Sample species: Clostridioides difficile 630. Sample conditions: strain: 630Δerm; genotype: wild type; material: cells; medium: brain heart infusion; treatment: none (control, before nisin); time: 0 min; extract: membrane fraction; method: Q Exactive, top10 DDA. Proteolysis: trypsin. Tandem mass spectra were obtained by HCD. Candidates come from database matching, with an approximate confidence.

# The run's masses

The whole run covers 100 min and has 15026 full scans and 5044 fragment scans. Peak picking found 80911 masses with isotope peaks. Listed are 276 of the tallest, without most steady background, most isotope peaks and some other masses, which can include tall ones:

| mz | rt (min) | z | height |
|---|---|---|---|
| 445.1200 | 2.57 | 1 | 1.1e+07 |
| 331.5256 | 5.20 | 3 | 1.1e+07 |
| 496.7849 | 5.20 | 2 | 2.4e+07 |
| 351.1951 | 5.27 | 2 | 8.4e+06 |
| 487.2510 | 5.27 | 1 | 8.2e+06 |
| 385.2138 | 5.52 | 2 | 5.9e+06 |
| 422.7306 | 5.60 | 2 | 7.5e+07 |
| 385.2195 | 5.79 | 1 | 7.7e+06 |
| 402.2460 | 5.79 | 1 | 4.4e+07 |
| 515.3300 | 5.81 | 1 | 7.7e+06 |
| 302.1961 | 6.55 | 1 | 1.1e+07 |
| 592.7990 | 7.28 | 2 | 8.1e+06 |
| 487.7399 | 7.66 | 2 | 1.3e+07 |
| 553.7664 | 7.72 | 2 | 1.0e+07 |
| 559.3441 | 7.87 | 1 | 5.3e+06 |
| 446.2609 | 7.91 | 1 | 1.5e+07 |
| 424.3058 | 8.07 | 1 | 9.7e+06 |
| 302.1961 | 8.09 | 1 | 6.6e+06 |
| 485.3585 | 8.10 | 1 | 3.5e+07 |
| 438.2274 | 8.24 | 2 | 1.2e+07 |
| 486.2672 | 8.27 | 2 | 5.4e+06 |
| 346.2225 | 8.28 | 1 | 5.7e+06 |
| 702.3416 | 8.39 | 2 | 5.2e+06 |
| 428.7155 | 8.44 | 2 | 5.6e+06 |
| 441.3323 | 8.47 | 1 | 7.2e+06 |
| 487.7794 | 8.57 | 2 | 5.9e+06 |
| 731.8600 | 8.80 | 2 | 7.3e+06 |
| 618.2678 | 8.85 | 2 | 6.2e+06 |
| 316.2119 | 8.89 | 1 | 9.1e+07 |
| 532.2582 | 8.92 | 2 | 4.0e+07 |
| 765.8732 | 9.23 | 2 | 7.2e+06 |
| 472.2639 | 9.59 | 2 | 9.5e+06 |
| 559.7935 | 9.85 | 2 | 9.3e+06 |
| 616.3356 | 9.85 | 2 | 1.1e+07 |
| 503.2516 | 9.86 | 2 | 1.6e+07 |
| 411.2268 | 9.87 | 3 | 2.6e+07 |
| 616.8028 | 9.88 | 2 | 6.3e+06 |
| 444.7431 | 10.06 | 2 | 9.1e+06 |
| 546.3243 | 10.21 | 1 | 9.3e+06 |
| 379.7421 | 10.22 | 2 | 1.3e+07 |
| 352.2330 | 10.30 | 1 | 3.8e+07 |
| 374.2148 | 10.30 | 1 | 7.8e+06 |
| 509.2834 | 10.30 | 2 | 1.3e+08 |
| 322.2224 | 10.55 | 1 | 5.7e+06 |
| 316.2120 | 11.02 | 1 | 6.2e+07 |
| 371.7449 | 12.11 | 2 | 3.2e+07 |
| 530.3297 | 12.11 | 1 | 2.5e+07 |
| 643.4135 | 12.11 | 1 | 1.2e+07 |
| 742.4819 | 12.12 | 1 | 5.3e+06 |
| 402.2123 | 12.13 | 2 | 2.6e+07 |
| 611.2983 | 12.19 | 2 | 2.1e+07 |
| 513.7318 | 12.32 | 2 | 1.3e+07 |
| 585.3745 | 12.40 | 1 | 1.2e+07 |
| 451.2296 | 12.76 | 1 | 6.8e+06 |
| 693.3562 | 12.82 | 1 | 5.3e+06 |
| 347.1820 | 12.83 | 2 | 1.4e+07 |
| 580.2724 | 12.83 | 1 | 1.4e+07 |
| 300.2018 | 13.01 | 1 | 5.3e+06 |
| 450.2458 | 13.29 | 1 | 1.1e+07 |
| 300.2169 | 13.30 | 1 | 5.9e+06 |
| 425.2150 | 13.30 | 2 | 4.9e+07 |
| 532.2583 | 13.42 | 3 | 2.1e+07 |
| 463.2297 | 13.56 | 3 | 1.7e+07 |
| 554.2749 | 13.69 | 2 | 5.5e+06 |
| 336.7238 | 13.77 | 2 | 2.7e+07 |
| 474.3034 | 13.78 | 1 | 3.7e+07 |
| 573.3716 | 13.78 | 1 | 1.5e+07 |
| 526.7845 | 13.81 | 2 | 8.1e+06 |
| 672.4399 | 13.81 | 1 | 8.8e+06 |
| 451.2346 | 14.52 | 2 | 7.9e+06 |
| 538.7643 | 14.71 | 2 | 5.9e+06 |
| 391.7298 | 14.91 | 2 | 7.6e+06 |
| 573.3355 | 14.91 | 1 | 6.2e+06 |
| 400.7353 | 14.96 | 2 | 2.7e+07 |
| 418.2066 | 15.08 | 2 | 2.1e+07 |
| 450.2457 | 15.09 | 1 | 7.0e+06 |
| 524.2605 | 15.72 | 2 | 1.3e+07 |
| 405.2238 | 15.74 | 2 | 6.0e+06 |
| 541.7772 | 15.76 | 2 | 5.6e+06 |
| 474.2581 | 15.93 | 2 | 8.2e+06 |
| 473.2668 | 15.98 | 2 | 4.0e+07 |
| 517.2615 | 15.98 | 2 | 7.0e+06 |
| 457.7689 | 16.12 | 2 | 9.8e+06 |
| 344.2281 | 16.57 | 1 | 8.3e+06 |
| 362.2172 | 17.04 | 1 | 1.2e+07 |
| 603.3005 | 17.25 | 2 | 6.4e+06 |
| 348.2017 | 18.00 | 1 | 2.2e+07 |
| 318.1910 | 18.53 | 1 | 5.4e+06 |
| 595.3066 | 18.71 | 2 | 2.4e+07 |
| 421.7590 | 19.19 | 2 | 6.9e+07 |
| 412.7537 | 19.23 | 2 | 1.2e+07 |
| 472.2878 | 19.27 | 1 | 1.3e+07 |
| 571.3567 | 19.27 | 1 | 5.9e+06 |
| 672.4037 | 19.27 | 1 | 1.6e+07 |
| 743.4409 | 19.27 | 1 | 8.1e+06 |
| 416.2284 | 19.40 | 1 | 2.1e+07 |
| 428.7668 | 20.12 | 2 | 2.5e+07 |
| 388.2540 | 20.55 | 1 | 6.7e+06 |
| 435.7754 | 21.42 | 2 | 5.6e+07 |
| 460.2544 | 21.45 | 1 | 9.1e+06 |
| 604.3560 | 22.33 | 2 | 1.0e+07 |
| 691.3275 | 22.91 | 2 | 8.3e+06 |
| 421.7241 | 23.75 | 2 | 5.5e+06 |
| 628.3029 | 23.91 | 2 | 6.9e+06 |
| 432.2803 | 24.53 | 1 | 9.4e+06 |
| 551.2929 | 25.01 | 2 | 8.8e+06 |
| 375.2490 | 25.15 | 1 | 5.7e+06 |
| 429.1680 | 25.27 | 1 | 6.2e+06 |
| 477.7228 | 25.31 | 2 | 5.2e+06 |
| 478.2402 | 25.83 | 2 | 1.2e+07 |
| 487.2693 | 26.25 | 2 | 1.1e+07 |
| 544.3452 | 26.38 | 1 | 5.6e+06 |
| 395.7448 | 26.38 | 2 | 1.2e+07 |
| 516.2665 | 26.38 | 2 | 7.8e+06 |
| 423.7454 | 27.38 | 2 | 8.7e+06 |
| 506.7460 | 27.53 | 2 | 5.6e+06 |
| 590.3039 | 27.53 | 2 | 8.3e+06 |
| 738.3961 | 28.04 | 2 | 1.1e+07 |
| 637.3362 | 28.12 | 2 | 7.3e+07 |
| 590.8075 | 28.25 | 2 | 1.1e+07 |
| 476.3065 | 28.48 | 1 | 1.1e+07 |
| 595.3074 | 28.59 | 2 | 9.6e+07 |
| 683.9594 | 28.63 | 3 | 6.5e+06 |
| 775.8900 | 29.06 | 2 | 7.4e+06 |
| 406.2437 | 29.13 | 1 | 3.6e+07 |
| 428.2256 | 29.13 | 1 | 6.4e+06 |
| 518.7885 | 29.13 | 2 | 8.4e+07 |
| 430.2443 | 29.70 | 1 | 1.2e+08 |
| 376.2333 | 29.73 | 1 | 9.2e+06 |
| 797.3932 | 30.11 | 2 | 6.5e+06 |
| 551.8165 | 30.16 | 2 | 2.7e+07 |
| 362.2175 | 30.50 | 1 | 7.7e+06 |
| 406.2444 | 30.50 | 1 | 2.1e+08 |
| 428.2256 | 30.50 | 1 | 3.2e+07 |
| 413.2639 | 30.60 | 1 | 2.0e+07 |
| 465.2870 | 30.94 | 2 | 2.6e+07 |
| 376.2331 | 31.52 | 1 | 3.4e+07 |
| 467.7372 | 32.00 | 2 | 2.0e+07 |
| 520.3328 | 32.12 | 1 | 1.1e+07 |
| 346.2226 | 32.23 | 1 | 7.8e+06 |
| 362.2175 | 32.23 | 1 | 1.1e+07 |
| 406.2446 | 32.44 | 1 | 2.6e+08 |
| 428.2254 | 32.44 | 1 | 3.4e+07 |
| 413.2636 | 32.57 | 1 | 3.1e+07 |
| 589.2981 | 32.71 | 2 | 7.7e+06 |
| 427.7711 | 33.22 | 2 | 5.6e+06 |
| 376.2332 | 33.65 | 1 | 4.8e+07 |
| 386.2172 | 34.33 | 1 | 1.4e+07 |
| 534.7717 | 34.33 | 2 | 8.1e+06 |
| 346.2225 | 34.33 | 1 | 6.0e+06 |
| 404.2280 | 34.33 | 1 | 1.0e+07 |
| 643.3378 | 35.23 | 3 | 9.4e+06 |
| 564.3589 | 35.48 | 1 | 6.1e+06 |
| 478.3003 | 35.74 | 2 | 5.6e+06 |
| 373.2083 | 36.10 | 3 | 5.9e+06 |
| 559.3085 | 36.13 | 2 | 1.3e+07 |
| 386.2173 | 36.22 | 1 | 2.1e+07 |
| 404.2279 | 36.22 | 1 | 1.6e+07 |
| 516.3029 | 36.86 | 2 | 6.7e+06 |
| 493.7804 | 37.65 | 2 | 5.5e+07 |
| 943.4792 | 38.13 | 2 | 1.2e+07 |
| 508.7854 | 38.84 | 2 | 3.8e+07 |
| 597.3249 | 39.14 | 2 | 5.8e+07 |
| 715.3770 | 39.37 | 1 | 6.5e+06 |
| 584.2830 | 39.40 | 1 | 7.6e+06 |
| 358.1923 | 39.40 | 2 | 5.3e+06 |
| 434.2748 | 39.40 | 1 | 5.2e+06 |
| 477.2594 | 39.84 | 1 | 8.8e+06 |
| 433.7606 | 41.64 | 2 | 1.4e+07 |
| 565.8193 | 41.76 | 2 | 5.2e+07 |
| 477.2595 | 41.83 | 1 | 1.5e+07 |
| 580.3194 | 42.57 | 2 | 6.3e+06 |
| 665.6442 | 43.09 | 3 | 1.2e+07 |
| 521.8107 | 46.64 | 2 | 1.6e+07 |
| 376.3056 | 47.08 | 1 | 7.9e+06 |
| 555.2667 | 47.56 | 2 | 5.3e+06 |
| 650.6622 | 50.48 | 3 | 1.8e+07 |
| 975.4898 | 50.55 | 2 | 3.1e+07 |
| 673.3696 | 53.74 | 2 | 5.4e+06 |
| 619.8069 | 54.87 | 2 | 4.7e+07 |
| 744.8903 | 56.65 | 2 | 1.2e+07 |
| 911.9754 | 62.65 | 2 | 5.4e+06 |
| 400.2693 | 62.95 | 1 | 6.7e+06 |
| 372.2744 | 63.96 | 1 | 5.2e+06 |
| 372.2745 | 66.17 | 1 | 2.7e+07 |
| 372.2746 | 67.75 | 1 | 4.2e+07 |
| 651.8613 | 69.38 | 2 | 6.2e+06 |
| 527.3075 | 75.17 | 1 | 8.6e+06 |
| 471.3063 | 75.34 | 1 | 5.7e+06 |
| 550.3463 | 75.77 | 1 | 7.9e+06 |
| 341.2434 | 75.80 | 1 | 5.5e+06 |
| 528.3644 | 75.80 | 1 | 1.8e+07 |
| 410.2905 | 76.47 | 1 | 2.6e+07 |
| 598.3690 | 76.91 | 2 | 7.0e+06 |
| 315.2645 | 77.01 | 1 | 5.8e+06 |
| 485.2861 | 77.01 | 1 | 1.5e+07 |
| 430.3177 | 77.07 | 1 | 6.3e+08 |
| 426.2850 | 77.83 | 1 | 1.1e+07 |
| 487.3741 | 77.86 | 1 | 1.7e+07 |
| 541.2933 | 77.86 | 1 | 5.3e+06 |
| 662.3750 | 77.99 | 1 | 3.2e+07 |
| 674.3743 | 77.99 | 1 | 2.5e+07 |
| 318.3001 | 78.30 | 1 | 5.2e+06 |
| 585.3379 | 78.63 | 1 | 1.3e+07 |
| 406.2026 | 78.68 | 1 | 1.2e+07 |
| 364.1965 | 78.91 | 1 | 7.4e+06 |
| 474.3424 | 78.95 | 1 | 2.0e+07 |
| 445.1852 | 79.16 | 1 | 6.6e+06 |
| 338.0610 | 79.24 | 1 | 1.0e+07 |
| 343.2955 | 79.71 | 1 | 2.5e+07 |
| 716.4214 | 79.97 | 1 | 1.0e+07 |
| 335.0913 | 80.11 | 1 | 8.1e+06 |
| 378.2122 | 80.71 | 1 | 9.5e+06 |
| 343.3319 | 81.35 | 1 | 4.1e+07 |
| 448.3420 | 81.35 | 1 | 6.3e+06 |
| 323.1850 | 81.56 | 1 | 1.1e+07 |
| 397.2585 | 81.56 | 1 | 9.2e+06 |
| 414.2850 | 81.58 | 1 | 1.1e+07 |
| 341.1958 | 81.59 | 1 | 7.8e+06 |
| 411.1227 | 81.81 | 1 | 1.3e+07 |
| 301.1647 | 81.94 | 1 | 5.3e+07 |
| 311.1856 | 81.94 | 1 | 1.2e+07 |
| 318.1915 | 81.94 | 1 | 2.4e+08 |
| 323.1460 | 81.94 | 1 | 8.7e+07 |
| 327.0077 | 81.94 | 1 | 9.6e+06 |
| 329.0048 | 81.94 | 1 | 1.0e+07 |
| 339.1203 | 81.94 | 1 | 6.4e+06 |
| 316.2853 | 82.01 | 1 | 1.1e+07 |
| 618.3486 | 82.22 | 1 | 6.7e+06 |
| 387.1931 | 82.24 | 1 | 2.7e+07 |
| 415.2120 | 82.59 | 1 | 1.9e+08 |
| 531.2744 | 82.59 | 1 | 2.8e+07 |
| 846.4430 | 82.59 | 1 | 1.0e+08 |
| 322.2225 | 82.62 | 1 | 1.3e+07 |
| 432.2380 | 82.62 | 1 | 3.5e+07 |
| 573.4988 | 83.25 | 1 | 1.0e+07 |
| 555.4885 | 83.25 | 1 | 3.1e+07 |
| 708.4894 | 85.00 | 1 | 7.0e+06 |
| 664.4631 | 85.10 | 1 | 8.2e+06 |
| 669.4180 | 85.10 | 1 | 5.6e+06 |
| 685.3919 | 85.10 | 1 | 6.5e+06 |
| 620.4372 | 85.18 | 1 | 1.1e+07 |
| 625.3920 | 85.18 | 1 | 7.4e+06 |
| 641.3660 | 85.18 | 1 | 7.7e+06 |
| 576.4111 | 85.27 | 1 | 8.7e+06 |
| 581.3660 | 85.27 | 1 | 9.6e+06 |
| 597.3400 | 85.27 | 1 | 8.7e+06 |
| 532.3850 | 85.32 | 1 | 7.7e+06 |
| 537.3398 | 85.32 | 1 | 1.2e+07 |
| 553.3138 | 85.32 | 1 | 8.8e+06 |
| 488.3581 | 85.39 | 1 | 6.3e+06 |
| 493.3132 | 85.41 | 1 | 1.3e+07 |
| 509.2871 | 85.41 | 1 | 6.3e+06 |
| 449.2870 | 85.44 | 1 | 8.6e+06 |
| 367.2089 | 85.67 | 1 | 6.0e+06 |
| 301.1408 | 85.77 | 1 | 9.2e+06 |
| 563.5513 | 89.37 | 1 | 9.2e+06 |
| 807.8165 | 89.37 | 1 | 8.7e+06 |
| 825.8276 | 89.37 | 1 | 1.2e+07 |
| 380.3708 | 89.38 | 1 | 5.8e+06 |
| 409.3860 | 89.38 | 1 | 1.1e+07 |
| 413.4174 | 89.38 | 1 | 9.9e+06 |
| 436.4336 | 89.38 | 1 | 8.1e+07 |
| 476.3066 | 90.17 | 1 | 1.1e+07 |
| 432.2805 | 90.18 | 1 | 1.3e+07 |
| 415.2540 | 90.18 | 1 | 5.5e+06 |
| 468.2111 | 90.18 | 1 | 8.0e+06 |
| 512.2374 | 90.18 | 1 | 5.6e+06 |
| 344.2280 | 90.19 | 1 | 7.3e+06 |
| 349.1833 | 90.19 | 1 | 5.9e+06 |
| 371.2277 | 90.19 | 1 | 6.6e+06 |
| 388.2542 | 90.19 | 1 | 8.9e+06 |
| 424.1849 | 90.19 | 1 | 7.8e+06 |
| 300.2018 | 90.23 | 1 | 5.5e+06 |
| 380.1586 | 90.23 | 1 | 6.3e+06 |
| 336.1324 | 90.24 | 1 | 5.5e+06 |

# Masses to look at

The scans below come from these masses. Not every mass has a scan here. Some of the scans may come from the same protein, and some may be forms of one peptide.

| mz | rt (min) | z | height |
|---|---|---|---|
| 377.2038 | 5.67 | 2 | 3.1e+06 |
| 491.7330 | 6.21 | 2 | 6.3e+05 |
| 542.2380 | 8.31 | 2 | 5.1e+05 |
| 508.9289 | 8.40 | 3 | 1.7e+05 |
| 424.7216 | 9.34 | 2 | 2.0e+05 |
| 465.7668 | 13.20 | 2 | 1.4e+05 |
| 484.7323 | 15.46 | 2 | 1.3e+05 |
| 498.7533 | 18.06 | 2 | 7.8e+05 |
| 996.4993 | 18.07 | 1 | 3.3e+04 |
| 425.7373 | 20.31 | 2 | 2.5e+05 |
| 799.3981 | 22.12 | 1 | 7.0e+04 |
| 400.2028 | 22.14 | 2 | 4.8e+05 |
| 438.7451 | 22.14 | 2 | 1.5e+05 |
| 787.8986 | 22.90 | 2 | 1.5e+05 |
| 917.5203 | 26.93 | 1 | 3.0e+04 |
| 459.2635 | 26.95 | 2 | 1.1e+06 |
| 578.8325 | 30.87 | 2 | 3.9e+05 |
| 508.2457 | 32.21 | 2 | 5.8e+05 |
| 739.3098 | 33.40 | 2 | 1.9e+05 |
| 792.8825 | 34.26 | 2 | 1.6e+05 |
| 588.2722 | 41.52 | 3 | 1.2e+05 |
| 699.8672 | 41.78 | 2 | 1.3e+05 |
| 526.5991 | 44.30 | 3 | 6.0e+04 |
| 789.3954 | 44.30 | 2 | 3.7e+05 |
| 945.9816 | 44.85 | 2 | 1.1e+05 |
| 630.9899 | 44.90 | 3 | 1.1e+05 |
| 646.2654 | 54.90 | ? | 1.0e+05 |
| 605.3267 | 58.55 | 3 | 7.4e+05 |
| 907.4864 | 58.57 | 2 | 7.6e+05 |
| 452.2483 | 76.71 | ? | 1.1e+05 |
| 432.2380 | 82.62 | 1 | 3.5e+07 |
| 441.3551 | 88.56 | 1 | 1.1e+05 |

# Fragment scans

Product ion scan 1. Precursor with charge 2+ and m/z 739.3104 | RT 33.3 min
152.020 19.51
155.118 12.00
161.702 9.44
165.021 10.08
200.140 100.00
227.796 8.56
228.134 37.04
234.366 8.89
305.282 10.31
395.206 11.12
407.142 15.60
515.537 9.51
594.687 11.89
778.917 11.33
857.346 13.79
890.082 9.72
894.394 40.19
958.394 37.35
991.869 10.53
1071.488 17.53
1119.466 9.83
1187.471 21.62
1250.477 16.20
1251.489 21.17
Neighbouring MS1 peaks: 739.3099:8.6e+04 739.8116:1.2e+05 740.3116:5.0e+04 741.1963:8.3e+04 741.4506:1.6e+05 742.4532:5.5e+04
Top hit: not identified

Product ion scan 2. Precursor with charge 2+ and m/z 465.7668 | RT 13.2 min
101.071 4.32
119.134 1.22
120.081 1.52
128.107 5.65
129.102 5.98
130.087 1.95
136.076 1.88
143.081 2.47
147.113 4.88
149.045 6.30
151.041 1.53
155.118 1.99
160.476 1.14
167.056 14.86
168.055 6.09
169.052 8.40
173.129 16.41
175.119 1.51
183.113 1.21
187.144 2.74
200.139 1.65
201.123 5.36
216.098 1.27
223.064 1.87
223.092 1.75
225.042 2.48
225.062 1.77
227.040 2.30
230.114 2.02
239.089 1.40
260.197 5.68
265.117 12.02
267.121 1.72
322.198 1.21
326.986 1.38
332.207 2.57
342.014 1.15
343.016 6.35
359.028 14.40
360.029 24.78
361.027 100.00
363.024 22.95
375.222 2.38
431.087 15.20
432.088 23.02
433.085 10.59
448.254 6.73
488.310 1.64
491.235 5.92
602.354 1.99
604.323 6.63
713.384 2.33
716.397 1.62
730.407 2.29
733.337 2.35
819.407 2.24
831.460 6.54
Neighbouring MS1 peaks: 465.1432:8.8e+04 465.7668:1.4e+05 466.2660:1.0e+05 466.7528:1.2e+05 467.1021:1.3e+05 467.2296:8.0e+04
Top hit: VTQNIDLK - 90%
Protein: Membrane protein (CD630_19330, Q187P2)
Fragment assignments: 101.07 (imm(Q)); 129.10 (y1-H2O); 130.09 (y1-NH3); 147.11 (y1); 173.13 (a2); 183.11 (b2-H2O); 201.12 (b2); 260.20 (y2); 375.22 (y3); 488.31 (y4); 602.35 (y5); 713.38 (y6-NH3); 730.41 (y6); 831.46 (y7)

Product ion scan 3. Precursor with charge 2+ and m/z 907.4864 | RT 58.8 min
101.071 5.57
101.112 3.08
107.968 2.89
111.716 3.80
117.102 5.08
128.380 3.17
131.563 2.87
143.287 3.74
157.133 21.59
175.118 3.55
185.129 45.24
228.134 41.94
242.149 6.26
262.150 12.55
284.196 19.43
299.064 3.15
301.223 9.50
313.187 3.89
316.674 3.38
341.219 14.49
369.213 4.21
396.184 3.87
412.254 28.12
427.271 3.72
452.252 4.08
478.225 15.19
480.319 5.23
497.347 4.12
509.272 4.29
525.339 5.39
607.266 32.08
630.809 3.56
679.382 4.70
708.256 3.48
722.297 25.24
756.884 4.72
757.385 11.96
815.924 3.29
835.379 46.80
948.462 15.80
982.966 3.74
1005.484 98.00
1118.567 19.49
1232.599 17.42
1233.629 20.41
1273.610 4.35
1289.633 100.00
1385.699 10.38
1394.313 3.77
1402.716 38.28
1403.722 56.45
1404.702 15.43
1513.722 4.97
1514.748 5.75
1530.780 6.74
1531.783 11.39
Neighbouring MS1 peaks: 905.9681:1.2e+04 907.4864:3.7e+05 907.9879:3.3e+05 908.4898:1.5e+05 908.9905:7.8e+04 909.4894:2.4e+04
Top hit: AIVQLGNLGIIDESESR - 99%
Protein: Metal-dependent peptidase (CD630_25820, Q182S1)
Fragment assignments: 101.07 (imm(Q)); 157.13 (a2); 175.12 (y1); 185.13 (b2); 228.13 (int VQ); 242.15 (int QL); 262.15 (y2); 284.20 (b3); 341.22 (int IVQ); 412.25 (b4); 478.23 (y4); 497.35 (a5); 525.34 (b5); 607.27 (y5); 679.38 (b7-NH3); 722.30 (y6); 756.88 (y14-H2O++); 835.38 (y7); 948.46 (y8); 1005.48 (y9); 1118.57 (y10); 1232.60 (y11); 1289.63 (y12); 1385.70 (y13-NH3); 1402.72 (y13); 1403.72 (y13 M+1); 1530.78 (y14); 1531.78 (y14 M+1)

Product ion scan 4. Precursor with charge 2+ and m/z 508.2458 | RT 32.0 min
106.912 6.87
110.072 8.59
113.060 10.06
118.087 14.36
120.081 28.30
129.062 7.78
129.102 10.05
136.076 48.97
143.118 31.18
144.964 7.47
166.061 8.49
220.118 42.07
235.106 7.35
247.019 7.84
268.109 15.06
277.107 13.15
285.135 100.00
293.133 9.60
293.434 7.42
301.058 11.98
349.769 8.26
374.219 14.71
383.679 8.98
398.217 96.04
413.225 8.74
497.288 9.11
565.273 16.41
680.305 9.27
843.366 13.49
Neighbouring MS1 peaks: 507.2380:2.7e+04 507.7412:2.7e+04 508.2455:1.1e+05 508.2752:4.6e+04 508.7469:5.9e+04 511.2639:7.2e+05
Top hit: FHIVGDNDV - 95%
Protein: ABC-type transport system, cobalt-specific permease (cbiQ1, Q18D68)
Fragment assignments: 110.07 (imm(H)); 118.09 (y1); 120.08 (imm(F)); 285.14 (b2); 383.68 (b7-NH3++); 398.22 (b3); 497.29 (b4)

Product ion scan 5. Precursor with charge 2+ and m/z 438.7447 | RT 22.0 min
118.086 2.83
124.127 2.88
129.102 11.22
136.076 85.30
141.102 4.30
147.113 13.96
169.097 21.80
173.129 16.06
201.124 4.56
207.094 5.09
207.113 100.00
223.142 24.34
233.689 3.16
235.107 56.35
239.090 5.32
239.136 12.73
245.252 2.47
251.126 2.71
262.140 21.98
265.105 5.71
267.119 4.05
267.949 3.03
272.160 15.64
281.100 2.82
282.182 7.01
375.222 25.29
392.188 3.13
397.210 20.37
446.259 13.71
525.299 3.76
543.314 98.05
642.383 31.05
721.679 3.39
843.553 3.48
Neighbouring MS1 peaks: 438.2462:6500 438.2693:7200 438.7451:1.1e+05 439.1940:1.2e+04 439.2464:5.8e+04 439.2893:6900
Top hit: AYVPALDK - 99%
Protein: Ion-translocating oxidoreductase complex subunit E (rnfE, Q18AZ8)
Fragment assignments: 129.10 (y1-H2O); 136.08 (imm(Y)); 141.10 (int PA-CO); 147.11 (y1); 169.10 (int PA); 207.11 (a2); 235.11 (b2); 262.14 (y2); 272.16 (y5++); 282.18 (int PAL); 375.22 (y3); 397.21 (int PALD); 446.26 (y4); 525.30 (y5-H2O); 543.31 (y5); 642.38 (y6)

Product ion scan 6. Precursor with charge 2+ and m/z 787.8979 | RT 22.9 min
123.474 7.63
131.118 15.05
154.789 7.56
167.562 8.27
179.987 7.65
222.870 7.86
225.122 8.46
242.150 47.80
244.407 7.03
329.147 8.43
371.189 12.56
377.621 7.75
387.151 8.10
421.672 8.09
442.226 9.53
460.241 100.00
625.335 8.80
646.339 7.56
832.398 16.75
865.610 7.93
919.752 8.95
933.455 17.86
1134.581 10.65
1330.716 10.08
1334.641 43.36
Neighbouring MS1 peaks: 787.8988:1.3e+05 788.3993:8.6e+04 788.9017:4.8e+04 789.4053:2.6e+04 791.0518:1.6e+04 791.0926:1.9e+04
Top hit: IQEASLTGESVPSEK - 99%
Protein: P-type Ca(2+) transporter (CD630_18240, Q187D1)
Fragment assignments: 225.12 (b2-NH3); 242.15 (b2); 329.15 (int QEA); 371.19 (b3); 442.23 (b4); 460.24 (y4); 646.34 (y6); 832.40 (y8); 933.46 (y9)

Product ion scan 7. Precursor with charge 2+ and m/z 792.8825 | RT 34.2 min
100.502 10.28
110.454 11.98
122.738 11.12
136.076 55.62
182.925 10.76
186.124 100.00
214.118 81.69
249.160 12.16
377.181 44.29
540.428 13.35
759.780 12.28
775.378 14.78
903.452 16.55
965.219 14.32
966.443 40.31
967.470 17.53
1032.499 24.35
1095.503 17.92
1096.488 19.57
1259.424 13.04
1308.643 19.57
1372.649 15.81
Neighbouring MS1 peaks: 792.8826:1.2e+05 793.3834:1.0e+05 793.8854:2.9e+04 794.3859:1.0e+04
Top hit: NVYIEGVNVSDM[Oxidation]TK - 90%
Protein: Vancomycin resistance protein, vanW family (CD630_21490, Q185T7)
Fragment assignments: 136.08 (imm(Y)); 186.12 (a2); 214.12 (b2); 377.18 (b3); 966.44 (y9); 1095.50 (y10)

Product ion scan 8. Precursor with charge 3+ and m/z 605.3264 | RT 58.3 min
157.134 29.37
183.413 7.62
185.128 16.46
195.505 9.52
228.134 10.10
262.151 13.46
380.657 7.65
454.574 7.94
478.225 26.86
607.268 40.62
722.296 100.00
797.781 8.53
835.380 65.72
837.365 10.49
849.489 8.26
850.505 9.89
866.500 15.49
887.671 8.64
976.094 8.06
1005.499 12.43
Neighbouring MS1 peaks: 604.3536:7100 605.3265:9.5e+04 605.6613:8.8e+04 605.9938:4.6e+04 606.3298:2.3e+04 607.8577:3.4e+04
Same neutral mass as scan 3, in a different charge state. Recurring here: scan 3's b2, y2, y4, y5, y6 and y7.
Top hit: AIVQLGNLGIIDESESR - 99%
Protein: Metal-dependent peptidase (CD630_25820, Q182S1)
Fragment assignments: 157.13 (a2); 185.13 (b2); 228.13 (int VQ); 262.15 (y2); 478.23 (y4); 607.27 (y5); 722.30 (y6); 835.38 (y7); 849.49 (b9-NH3)

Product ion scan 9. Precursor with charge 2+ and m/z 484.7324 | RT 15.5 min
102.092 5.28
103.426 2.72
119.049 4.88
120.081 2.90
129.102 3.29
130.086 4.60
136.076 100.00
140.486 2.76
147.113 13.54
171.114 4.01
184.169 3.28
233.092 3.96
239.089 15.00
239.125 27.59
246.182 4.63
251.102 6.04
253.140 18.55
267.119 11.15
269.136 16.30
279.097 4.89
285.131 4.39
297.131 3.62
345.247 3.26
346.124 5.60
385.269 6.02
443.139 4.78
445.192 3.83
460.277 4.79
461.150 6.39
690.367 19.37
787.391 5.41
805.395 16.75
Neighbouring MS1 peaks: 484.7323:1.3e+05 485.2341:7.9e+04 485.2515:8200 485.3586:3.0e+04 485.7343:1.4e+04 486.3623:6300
Top hit: YDTEDVVK - 99%
Protein: Vancomycin resistance protein, vanW family (CD630_21490, Q185T7)
Fragment assignments: 129.10 (y1-H2O); 130.09 (y1-NH3); 136.08 (imm(Y)); 147.11 (y1); 246.18 (y2); 251.10 (a2); 279.10 (b2); 345.25 (y3); 346.12 (int DTE); 445.19 (int TEDV); 460.28 (y4); 461.15 (int DTED); 690.37 (y6); 787.39 (y7-H2O); 805.40 (y7)

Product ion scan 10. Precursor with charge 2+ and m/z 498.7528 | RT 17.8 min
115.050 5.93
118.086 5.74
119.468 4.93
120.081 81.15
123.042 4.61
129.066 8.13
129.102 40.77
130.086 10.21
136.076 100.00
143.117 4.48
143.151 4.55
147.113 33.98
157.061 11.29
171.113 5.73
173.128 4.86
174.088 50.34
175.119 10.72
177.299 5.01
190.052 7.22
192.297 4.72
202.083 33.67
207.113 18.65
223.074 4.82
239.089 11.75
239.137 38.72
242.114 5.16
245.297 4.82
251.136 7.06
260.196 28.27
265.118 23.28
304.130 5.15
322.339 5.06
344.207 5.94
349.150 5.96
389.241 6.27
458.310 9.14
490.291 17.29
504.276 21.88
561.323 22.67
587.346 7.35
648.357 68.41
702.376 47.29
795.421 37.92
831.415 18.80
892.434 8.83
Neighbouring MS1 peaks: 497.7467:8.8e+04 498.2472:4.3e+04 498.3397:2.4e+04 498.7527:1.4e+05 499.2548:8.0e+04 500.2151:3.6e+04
Top hit: NSFSATELK - 99%
Protein: Membrane protein (CD630_36600, Q181R2)
Fragment assignments: 120.08 (imm(F)); 129.10 (y1-H2O); 130.09 (y1-NH3); 147.11 (y1); 174.09 (a2); 202.08 (b2); 260.20 (y2); 349.15 (b3); 389.24 (y3); 490.29 (y4); 561.32 (y5); 648.36 (y6); 795.42 (y7)

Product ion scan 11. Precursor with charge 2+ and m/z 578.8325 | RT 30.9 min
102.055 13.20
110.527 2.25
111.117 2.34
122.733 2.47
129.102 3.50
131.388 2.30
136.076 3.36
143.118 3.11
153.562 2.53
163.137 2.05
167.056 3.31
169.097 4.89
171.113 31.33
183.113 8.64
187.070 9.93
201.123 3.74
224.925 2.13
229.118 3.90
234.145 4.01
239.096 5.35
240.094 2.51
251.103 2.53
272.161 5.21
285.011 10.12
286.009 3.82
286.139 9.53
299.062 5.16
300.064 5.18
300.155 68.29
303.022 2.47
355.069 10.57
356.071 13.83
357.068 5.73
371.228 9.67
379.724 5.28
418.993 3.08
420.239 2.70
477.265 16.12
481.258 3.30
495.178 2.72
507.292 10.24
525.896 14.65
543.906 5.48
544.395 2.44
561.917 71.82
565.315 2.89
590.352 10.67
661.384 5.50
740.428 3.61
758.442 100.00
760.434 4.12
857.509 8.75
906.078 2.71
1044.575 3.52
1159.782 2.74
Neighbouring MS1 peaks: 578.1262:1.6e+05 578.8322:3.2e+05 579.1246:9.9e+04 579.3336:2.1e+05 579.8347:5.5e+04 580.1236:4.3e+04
Top hit: LGEVPAIGSVSK - 99%
Protein: Membrane protein (CD630_20560, Q188C6)
Fragment assignments: 102.06 (imm(E)); 129.10 (y1-H2O); 143.12 (a2); 169.10 (int PA); 171.11 (b2); 187.07 (int GE); 201.12 (int EV-CO); 229.12 (int EV); 234.15 (y2); 272.16 (a3); 286.14 (int GEV); 300.16 (b3); 379.72 (y8++); 477.27 (y5); 590.35 (y6); 661.38 (y7); 740.43 (y8-H2O); 758.44 (y8); 857.51 (y9)

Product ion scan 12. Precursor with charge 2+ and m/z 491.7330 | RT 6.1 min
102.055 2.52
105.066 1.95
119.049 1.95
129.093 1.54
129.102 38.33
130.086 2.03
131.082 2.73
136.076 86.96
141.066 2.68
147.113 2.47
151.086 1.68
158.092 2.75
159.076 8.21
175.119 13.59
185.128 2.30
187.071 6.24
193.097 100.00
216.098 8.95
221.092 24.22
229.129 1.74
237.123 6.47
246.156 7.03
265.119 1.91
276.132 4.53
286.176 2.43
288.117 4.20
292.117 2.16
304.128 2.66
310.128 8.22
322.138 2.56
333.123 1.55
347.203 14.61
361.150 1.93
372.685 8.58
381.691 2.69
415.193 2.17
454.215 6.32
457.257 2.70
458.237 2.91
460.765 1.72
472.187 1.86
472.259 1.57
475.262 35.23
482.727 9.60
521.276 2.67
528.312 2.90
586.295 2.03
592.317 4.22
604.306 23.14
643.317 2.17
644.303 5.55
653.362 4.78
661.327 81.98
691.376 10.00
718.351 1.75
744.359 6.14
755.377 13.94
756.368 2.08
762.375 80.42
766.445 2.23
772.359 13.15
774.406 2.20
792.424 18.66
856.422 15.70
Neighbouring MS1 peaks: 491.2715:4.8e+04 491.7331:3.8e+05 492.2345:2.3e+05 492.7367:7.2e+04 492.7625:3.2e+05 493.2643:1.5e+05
Top hit: GYTGEQTAR - 99%
Protein: Metal-dependent peptidase (CD630_25820, Q182S1)
Fragment assignments: 102.06 (imm(E)); 131.08 (int TG-CO); 136.08 (imm(Y)); 141.07 (int TG-H2O); 158.09 (y1-NH3); 159.08 (int TG); 175.12 (y1); 187.07 (int GE); 193.10 (a2); 221.09 (b2); 229.13 (y2-NH3); 237.12 (int YT-CO); 246.16 (y2); 265.12 (int YT); 288.12 (int TGE); 304.13 (b3-H2O); 322.14 (b3); 347.20 (y3); 361.15 (b4-H2O); 372.69 (y7-H2O++); 381.69 (y7++); 454.22 (y8-H2O++); 457.26 (y4-H2O); 458.24 (y4-NH3); 475.26 (y4); 482.73 (precursor-H2O++); 586.30 (y5-H2O); 604.31 (y5); 643.32 (y6-H2O); 644.30 (y6-NH3); 661.33 (y6); 744.36 (y7-H2O); 762.38 (y7)

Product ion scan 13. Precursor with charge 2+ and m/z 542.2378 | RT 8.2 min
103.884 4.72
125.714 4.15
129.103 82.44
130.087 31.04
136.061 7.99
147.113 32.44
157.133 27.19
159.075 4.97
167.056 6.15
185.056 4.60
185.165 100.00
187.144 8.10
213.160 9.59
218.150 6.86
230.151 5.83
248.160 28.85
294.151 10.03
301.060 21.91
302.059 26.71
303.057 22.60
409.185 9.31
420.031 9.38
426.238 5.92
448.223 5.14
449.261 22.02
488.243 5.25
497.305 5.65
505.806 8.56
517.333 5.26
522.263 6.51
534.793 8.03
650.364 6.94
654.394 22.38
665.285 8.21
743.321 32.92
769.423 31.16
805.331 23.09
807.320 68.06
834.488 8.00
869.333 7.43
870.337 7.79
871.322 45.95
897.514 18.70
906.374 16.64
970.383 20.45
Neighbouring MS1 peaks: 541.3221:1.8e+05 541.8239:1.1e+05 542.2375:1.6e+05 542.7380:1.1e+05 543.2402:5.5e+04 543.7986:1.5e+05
Top hit: LVDEDM[Oxidation]AM[Oxidation]K - 98%
Protein: Membrane protein (CD630_20560, Q188C6)
Fragment assignments: 129.10 (y1-H2O); 130.09 (y1-NH3); 147.11 (y1); 185.17 (a2); 213.16 (b2); 230.15 (y2-CH4SO); 294.15 (y2); 448.22 (y4-CH4SO); 807.32 (y7-CH4SO); 871.32 (y7); 970.38 (y8)

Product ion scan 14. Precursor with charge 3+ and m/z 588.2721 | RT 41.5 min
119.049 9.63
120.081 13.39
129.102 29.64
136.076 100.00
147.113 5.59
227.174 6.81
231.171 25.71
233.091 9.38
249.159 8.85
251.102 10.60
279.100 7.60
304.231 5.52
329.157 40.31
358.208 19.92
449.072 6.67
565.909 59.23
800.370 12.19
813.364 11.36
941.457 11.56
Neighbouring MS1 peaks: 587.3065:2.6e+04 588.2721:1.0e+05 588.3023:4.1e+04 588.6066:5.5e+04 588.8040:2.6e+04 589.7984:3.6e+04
Top hit: YDTEDVVKDAYESTK - 90%
Protein: Vancomycin resistance protein, vanW family (CD630_21490, Q185T7)
Fragment assignments: 129.10 (y1-H2O); 136.08 (imm(Y)); 147.11 (y1); 251.10 (a2); 279.10 (b2); 800.37 (y14++); 813.36 (y7); 941.46 (y8)

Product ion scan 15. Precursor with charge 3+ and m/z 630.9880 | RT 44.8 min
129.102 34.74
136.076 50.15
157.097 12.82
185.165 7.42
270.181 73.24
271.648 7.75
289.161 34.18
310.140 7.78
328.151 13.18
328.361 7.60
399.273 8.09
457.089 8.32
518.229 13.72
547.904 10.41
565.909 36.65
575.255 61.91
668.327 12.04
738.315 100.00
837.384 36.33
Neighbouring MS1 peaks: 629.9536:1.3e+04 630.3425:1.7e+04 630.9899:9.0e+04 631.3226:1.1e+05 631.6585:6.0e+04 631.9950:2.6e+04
Top hit: GVLVPTEGTSLVYGNDNR - 90%
Protein: Membrane protein (CD630_20560, Q188C6)
Fragment assignments: 129.10 (a2); 136.08 (imm(Y)); 157.10 (b2); 270.18 (b3); 289.16 (y2); 310.14 (int PTE-H2O); 328.15 (int PTE); 518.23 (y4); 575.26 (y5); 738.32 (y6); 837.38 (y7)

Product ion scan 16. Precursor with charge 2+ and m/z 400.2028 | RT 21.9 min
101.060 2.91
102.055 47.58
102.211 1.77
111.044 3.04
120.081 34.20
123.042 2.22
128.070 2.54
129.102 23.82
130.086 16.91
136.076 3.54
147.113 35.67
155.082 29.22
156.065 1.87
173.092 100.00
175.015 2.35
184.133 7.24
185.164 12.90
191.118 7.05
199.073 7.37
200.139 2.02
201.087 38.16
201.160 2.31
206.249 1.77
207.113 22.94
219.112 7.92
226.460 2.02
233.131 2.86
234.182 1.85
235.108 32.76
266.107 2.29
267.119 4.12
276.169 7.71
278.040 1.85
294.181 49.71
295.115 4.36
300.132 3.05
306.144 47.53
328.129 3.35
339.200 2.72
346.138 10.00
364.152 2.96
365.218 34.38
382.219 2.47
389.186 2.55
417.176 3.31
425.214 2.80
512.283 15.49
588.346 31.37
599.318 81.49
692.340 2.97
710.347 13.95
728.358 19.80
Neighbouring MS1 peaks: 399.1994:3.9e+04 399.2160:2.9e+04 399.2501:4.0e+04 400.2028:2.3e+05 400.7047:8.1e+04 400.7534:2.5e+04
Top hit: AESFAFK - 99%
Protein: Ion-translocating oxidoreductase complex subunit E (rnfE, Q18AZ8)
Fragment assignments: 102.06 (imm(E)); 120.08 (imm(F)); 129.10 (y1-H2O); 130.09 (y1-NH3); 147.11 (y1); 173.09 (a2); 191.12 (int FA-CO); 201.09 (b2); 207.11 (int SF-CO); 219.11 (int FA); 235.11 (int SF); 276.17 (y2-H2O); 294.18 (y2); 306.14 (int SFA); 346.14 (int ESF-H2O); 364.15 (int ESF); 365.22 (y3); 417.18 (b4-H2O); 512.28 (y4); 599.32 (y5); 710.35 (y6-H2O); 728.36 (y6)

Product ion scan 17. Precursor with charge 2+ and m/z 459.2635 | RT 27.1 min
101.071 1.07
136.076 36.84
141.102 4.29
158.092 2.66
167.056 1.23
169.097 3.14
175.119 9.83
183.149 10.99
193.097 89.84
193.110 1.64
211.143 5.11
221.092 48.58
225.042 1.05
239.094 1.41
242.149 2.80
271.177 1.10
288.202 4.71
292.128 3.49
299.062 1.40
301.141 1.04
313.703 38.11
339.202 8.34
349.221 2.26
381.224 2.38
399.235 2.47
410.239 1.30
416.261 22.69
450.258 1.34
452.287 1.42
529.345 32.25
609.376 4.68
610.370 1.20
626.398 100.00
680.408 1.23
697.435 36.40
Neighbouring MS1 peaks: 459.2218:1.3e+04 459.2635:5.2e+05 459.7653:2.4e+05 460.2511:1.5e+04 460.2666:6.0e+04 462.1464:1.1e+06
Top hit: GYAPLQIR - 99%
Protein: Metal-dependent peptidase (CD630_25820, Q182S1)
Fragment assignments: 101.07 (imm(Q)); 136.08 (imm(Y)); 141.10 (int AP-CO); 158.09 (y1-NH3); 169.10 (int AP); 175.12 (y1); 183.15 (int PL-CO); 193.10 (a2); 211.14 (int PL); 221.09 (b2); 242.15 (int LQ); 271.18 (y2-NH3); 288.20 (y2); 292.13 (b3); 313.70 (y5++); 339.20 (int PLQ); 349.22 (y6++); 399.24 (y3-NH3); 410.24 (int APLQ); 416.26 (y3); 450.26 (precursor-H2O++); 452.29 (int PLQI); 529.35 (y4); 609.38 (y5-NH3); 626.40 (y5); 680.41 (y6-NH3); 697.44 (y6)

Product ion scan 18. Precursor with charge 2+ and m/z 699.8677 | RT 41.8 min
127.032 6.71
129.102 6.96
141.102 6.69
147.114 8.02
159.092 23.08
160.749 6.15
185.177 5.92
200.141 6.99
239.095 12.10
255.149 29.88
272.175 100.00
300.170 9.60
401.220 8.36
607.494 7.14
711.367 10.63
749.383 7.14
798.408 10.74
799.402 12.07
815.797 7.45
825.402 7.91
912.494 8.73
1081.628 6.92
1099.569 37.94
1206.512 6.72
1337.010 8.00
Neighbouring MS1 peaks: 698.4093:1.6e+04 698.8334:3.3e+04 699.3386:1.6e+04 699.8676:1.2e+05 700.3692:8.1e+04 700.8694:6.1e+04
Top hit: WITSLSGTSGYVK - 90%
Protein: Membrane protein (CD630_20560, Q188C6)
Fragment assignments: 129.10 (y1-H2O); 147.11 (y1); 159.09 (imm(W)); 272.18 (a2); 300.17 (b2); 401.22 (b3); 711.37 (y7); 798.41 (y8); 1099.57 (y11)

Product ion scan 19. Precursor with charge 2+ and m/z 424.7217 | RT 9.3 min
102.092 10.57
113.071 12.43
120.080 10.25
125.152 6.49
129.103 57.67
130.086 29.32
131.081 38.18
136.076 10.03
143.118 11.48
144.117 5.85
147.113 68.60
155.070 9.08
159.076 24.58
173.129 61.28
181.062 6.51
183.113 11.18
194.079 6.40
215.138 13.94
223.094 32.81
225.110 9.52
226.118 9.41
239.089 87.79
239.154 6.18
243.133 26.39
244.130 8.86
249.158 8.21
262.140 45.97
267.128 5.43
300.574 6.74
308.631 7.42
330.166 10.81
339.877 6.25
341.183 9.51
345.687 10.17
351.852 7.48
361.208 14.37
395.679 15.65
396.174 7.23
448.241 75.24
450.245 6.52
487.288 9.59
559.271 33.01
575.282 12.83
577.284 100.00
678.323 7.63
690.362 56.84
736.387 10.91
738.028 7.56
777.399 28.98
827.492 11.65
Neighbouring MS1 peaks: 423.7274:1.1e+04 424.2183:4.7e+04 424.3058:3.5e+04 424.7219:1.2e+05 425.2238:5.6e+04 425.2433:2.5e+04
Top hit: ASIESVDK - 99%
Protein: ABC-type transport system,cystine/aminoacid-family permease (CD630_21760, Q185W3)
Fragment assignments: 129.10 (y1-H2O); 130.09 (y1-NH3); 131.08 (a2); 147.11 (y1); 159.08 (b2); 215.14 (int IE-CO); 243.13 (int IE); 244.13 (y2-H2O); 262.14 (y2); 330.17 (int SIE); 345.69 (y6++); 361.21 (y3); 448.24 (y4); 559.27 (y5-H2O); 577.28 (y5); 690.36 (y6); 777.40 (y7)

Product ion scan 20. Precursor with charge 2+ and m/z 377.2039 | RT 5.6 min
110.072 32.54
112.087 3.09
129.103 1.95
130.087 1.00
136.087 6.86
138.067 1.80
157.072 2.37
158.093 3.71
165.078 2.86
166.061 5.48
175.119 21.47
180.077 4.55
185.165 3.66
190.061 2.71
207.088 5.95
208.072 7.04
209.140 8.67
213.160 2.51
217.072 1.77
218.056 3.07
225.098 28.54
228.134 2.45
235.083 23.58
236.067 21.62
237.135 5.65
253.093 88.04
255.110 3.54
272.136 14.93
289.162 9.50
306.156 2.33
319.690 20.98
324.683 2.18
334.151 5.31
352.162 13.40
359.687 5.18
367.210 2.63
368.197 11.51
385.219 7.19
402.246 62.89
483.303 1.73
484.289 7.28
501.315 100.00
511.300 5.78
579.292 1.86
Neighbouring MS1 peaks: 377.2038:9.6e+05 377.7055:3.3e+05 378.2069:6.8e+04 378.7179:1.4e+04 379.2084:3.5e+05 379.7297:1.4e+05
Top hit: unidentified

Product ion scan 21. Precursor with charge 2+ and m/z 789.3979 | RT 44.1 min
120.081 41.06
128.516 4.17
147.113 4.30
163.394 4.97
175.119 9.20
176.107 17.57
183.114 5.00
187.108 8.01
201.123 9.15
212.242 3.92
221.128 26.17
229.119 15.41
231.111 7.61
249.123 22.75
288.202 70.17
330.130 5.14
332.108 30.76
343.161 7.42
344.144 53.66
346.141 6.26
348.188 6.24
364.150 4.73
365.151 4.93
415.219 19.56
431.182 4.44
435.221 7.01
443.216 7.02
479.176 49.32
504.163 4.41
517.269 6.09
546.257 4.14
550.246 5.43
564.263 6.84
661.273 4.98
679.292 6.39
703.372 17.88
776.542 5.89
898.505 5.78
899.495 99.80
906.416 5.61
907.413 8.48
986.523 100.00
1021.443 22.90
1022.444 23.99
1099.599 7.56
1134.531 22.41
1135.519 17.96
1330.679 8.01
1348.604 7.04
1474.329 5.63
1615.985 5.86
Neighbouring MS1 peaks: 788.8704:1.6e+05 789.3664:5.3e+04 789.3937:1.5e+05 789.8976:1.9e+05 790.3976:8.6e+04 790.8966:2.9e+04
Top hit: FTDDISPVSVNDIR - 90%
Protein: Membrane protein (CD630_20560, Q188C6)
Fragment assignments: 120.08 (imm(F)); 175.12 (y1); 183.11 (int IS-H2O); 187.11 (int VS); 201.12 (int IS); 221.13 (a2); 229.12 (int DI); 231.11 (b2-H2O); 249.12 (b2); 288.20 (y2); 332.11 (int TDD); 343.16 (int NDI); 344.14 (int DDI); 346.14 (b3-H2O); 364.15 (b3); 479.18 (b4); 517.27 (y4); 679.29 (b6); 703.37 (y6); 899.50 (y8); 986.52 (y9); 1099.60 (y10)

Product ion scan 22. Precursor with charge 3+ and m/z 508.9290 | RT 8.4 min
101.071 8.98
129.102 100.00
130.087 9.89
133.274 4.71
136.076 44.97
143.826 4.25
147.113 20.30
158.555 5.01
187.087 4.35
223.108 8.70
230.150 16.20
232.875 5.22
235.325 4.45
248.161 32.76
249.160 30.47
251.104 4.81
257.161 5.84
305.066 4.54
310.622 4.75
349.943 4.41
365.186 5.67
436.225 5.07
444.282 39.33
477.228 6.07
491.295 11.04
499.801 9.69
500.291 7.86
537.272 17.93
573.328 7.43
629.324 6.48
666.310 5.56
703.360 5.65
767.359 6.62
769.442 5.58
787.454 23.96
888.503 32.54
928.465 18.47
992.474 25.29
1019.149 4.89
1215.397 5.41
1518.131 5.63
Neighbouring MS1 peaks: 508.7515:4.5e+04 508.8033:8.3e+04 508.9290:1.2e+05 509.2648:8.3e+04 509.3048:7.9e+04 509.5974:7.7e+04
Top hit: LYKQPGATETAAM[Oxidation]K - 99%
Protein: Membrane protein (CD630_20560, Q188C6)
Fragment assignments: 101.07 (imm(Q)); 129.10 (y1-H2O); 130.09 (y1-NH3); 136.08 (imm(Y)); 147.11 (y1); 249.16 (a2); 365.19 (y3); 436.23 (y4); 537.27 (y5); 666.31 (y6); 703.36 (y7-CH4SO); 767.36 (y7); 992.47 (y10)
Probable second peptide in the scan: KTETLPVTK (2+), giving 230.15 (b2); 248.16 (y2); 444.28 (y4); 573.33 (b5); 769.44 (b7); 787.45 (y7); 888.50 (y8)

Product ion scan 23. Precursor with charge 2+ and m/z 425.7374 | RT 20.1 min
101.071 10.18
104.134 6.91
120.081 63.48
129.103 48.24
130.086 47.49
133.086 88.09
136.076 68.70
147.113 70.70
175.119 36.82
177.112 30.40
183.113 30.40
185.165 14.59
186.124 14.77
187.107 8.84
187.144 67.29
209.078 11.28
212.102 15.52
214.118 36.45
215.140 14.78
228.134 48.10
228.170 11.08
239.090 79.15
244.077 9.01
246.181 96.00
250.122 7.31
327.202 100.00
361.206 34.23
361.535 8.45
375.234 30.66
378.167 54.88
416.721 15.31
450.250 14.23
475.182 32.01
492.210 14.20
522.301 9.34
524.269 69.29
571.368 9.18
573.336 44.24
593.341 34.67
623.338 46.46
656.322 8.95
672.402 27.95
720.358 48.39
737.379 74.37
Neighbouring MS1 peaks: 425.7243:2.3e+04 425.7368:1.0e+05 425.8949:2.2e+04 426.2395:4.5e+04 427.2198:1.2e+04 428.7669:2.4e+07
Top hit: INVYDVK - 99%
Protein: Membrane protein (CD630_20560, Q188C6)
Fragment assignments: 129.10 (y1-H2O); 130.09 (y1-NH3); 136.08 (imm(Y)); 147.11 (y1); 186.12 (int NV-CO); 214.12 (int NV); 228.13 (b2); 228.17 (y2-H2O); 246.18 (y2); 327.20 (b3); 361.21 (y3); 378.17 (int VYD); 492.21 (int NVYD); 524.27 (y4); 623.34 (y5); 720.36 (y6-NH3); 737.38 (y6)

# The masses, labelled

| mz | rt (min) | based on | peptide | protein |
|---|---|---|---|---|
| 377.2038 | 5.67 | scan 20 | unknown | - |
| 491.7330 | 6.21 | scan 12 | GYTGEQTAR | Metal-dependent peptidase (Q182S1) |
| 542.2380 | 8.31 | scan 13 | LVDEDM[Oxidation]AM[Oxidation]K | Membrane protein (Q188C6) |
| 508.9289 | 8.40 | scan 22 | LYKQPGATETAAM[Oxidation]K | Membrane protein (Q188C6) |
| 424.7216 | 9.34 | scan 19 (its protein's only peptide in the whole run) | ASIESVDK | ABC-type transport system,cystine/aminoacid-family permease (Q185W3) (rests on one peptide) |
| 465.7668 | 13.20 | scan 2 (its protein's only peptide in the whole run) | VTQNIDLK | Membrane protein (Q187P2) (rests on one peptide) |
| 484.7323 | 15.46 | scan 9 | YDTEDVVK | Vancomycin resistance protein, vanW family (Q185T7) |
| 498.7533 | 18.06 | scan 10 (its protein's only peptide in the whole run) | NSFSATELK | Membrane protein (Q181R2) (rests on one peptide) |
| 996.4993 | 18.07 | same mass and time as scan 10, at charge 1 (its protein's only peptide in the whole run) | NSFSATELK | Membrane protein (Q181R2) (rests on one peptide) |
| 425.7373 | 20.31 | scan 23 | INVYDVK | Membrane protein (Q188C6) |
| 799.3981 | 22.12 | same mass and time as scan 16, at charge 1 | AESFAFK | rnfE |
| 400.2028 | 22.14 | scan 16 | AESFAFK | rnfE |
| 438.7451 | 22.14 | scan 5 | AYVPALDK | rnfE |
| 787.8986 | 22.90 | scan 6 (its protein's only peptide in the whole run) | IQEASLTGESVPSEK | P-type Ca(2+) transporter (Q187D1) (rests on one peptide) |
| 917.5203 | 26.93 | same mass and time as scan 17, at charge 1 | GYAPLQIR | Metal-dependent peptidase (Q182S1) |
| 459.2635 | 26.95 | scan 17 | GYAPLQIR | Metal-dependent peptidase (Q182S1) |
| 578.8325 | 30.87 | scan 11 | LGEVPAIGSVSK | Membrane protein (Q188C6) |
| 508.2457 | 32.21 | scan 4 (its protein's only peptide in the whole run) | FHIVGDNDV | cbiQ1 (rests on one peptide) |
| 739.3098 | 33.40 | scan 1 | unknown | - |
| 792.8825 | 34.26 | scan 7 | NVYIEGVNVSDM[Oxidation]TK | Vancomycin resistance protein, vanW family (Q185T7) |
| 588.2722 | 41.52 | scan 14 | YDTEDVVKDAYESTK | Vancomycin resistance protein, vanW family (Q185T7) |
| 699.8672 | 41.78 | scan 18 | WITSLSGTSGYVK | Membrane protein (Q188C6) |
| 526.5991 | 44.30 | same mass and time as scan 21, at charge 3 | FTDDISPVSVNDIR | Membrane protein (Q188C6) |
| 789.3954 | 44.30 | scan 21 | FTDDISPVSVNDIR | Membrane protein (Q188C6) |
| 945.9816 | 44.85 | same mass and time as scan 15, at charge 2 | GVLVPTEGTSLVYGNDNR | Membrane protein (Q188C6) |
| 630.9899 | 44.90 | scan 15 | GVLVPTEGTSLVYGNDNR | Membrane protein (Q188C6) |
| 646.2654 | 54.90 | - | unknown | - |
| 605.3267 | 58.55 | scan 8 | AIVQLGNLGIIDESESR | Metal-dependent peptidase (Q182S1) |
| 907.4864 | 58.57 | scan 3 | AIVQLGNLGIIDESESR | Metal-dependent peptidase (Q182S1) |
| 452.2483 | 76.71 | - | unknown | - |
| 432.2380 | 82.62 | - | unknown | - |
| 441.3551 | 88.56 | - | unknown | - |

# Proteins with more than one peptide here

- Scans 3, 8, 12 and 17: 3 peptides of Metal-dependent peptidase (CD630_25820, Q182S1). These scans cover residues 47-55, 117-124 and 181-197 of its 233 residues.
- Scans 5 and 16: 2 peptides of Ion-translocating oxidoreductase complex subunit E (rnfE, Q18AZ8). These scans cover residues 88-95 and 114-120 of its 197 residues.
- Scans 7, 9 and 14: 3 peptides of Vancomycin resistance protein, vanW family (CD630_21490, Q185T7). These scans cover residues 50-63 and 99-113 of its 419 residues.
- Scans 11, 13, 15, 18, 21, 22 and 23: 7 peptides of Membrane protein (CD630_20560, Q188C6). These scans cover residues 104-126, 132-143, 170-182, 274-280, 318-335 and 366-379 of its 566 residues.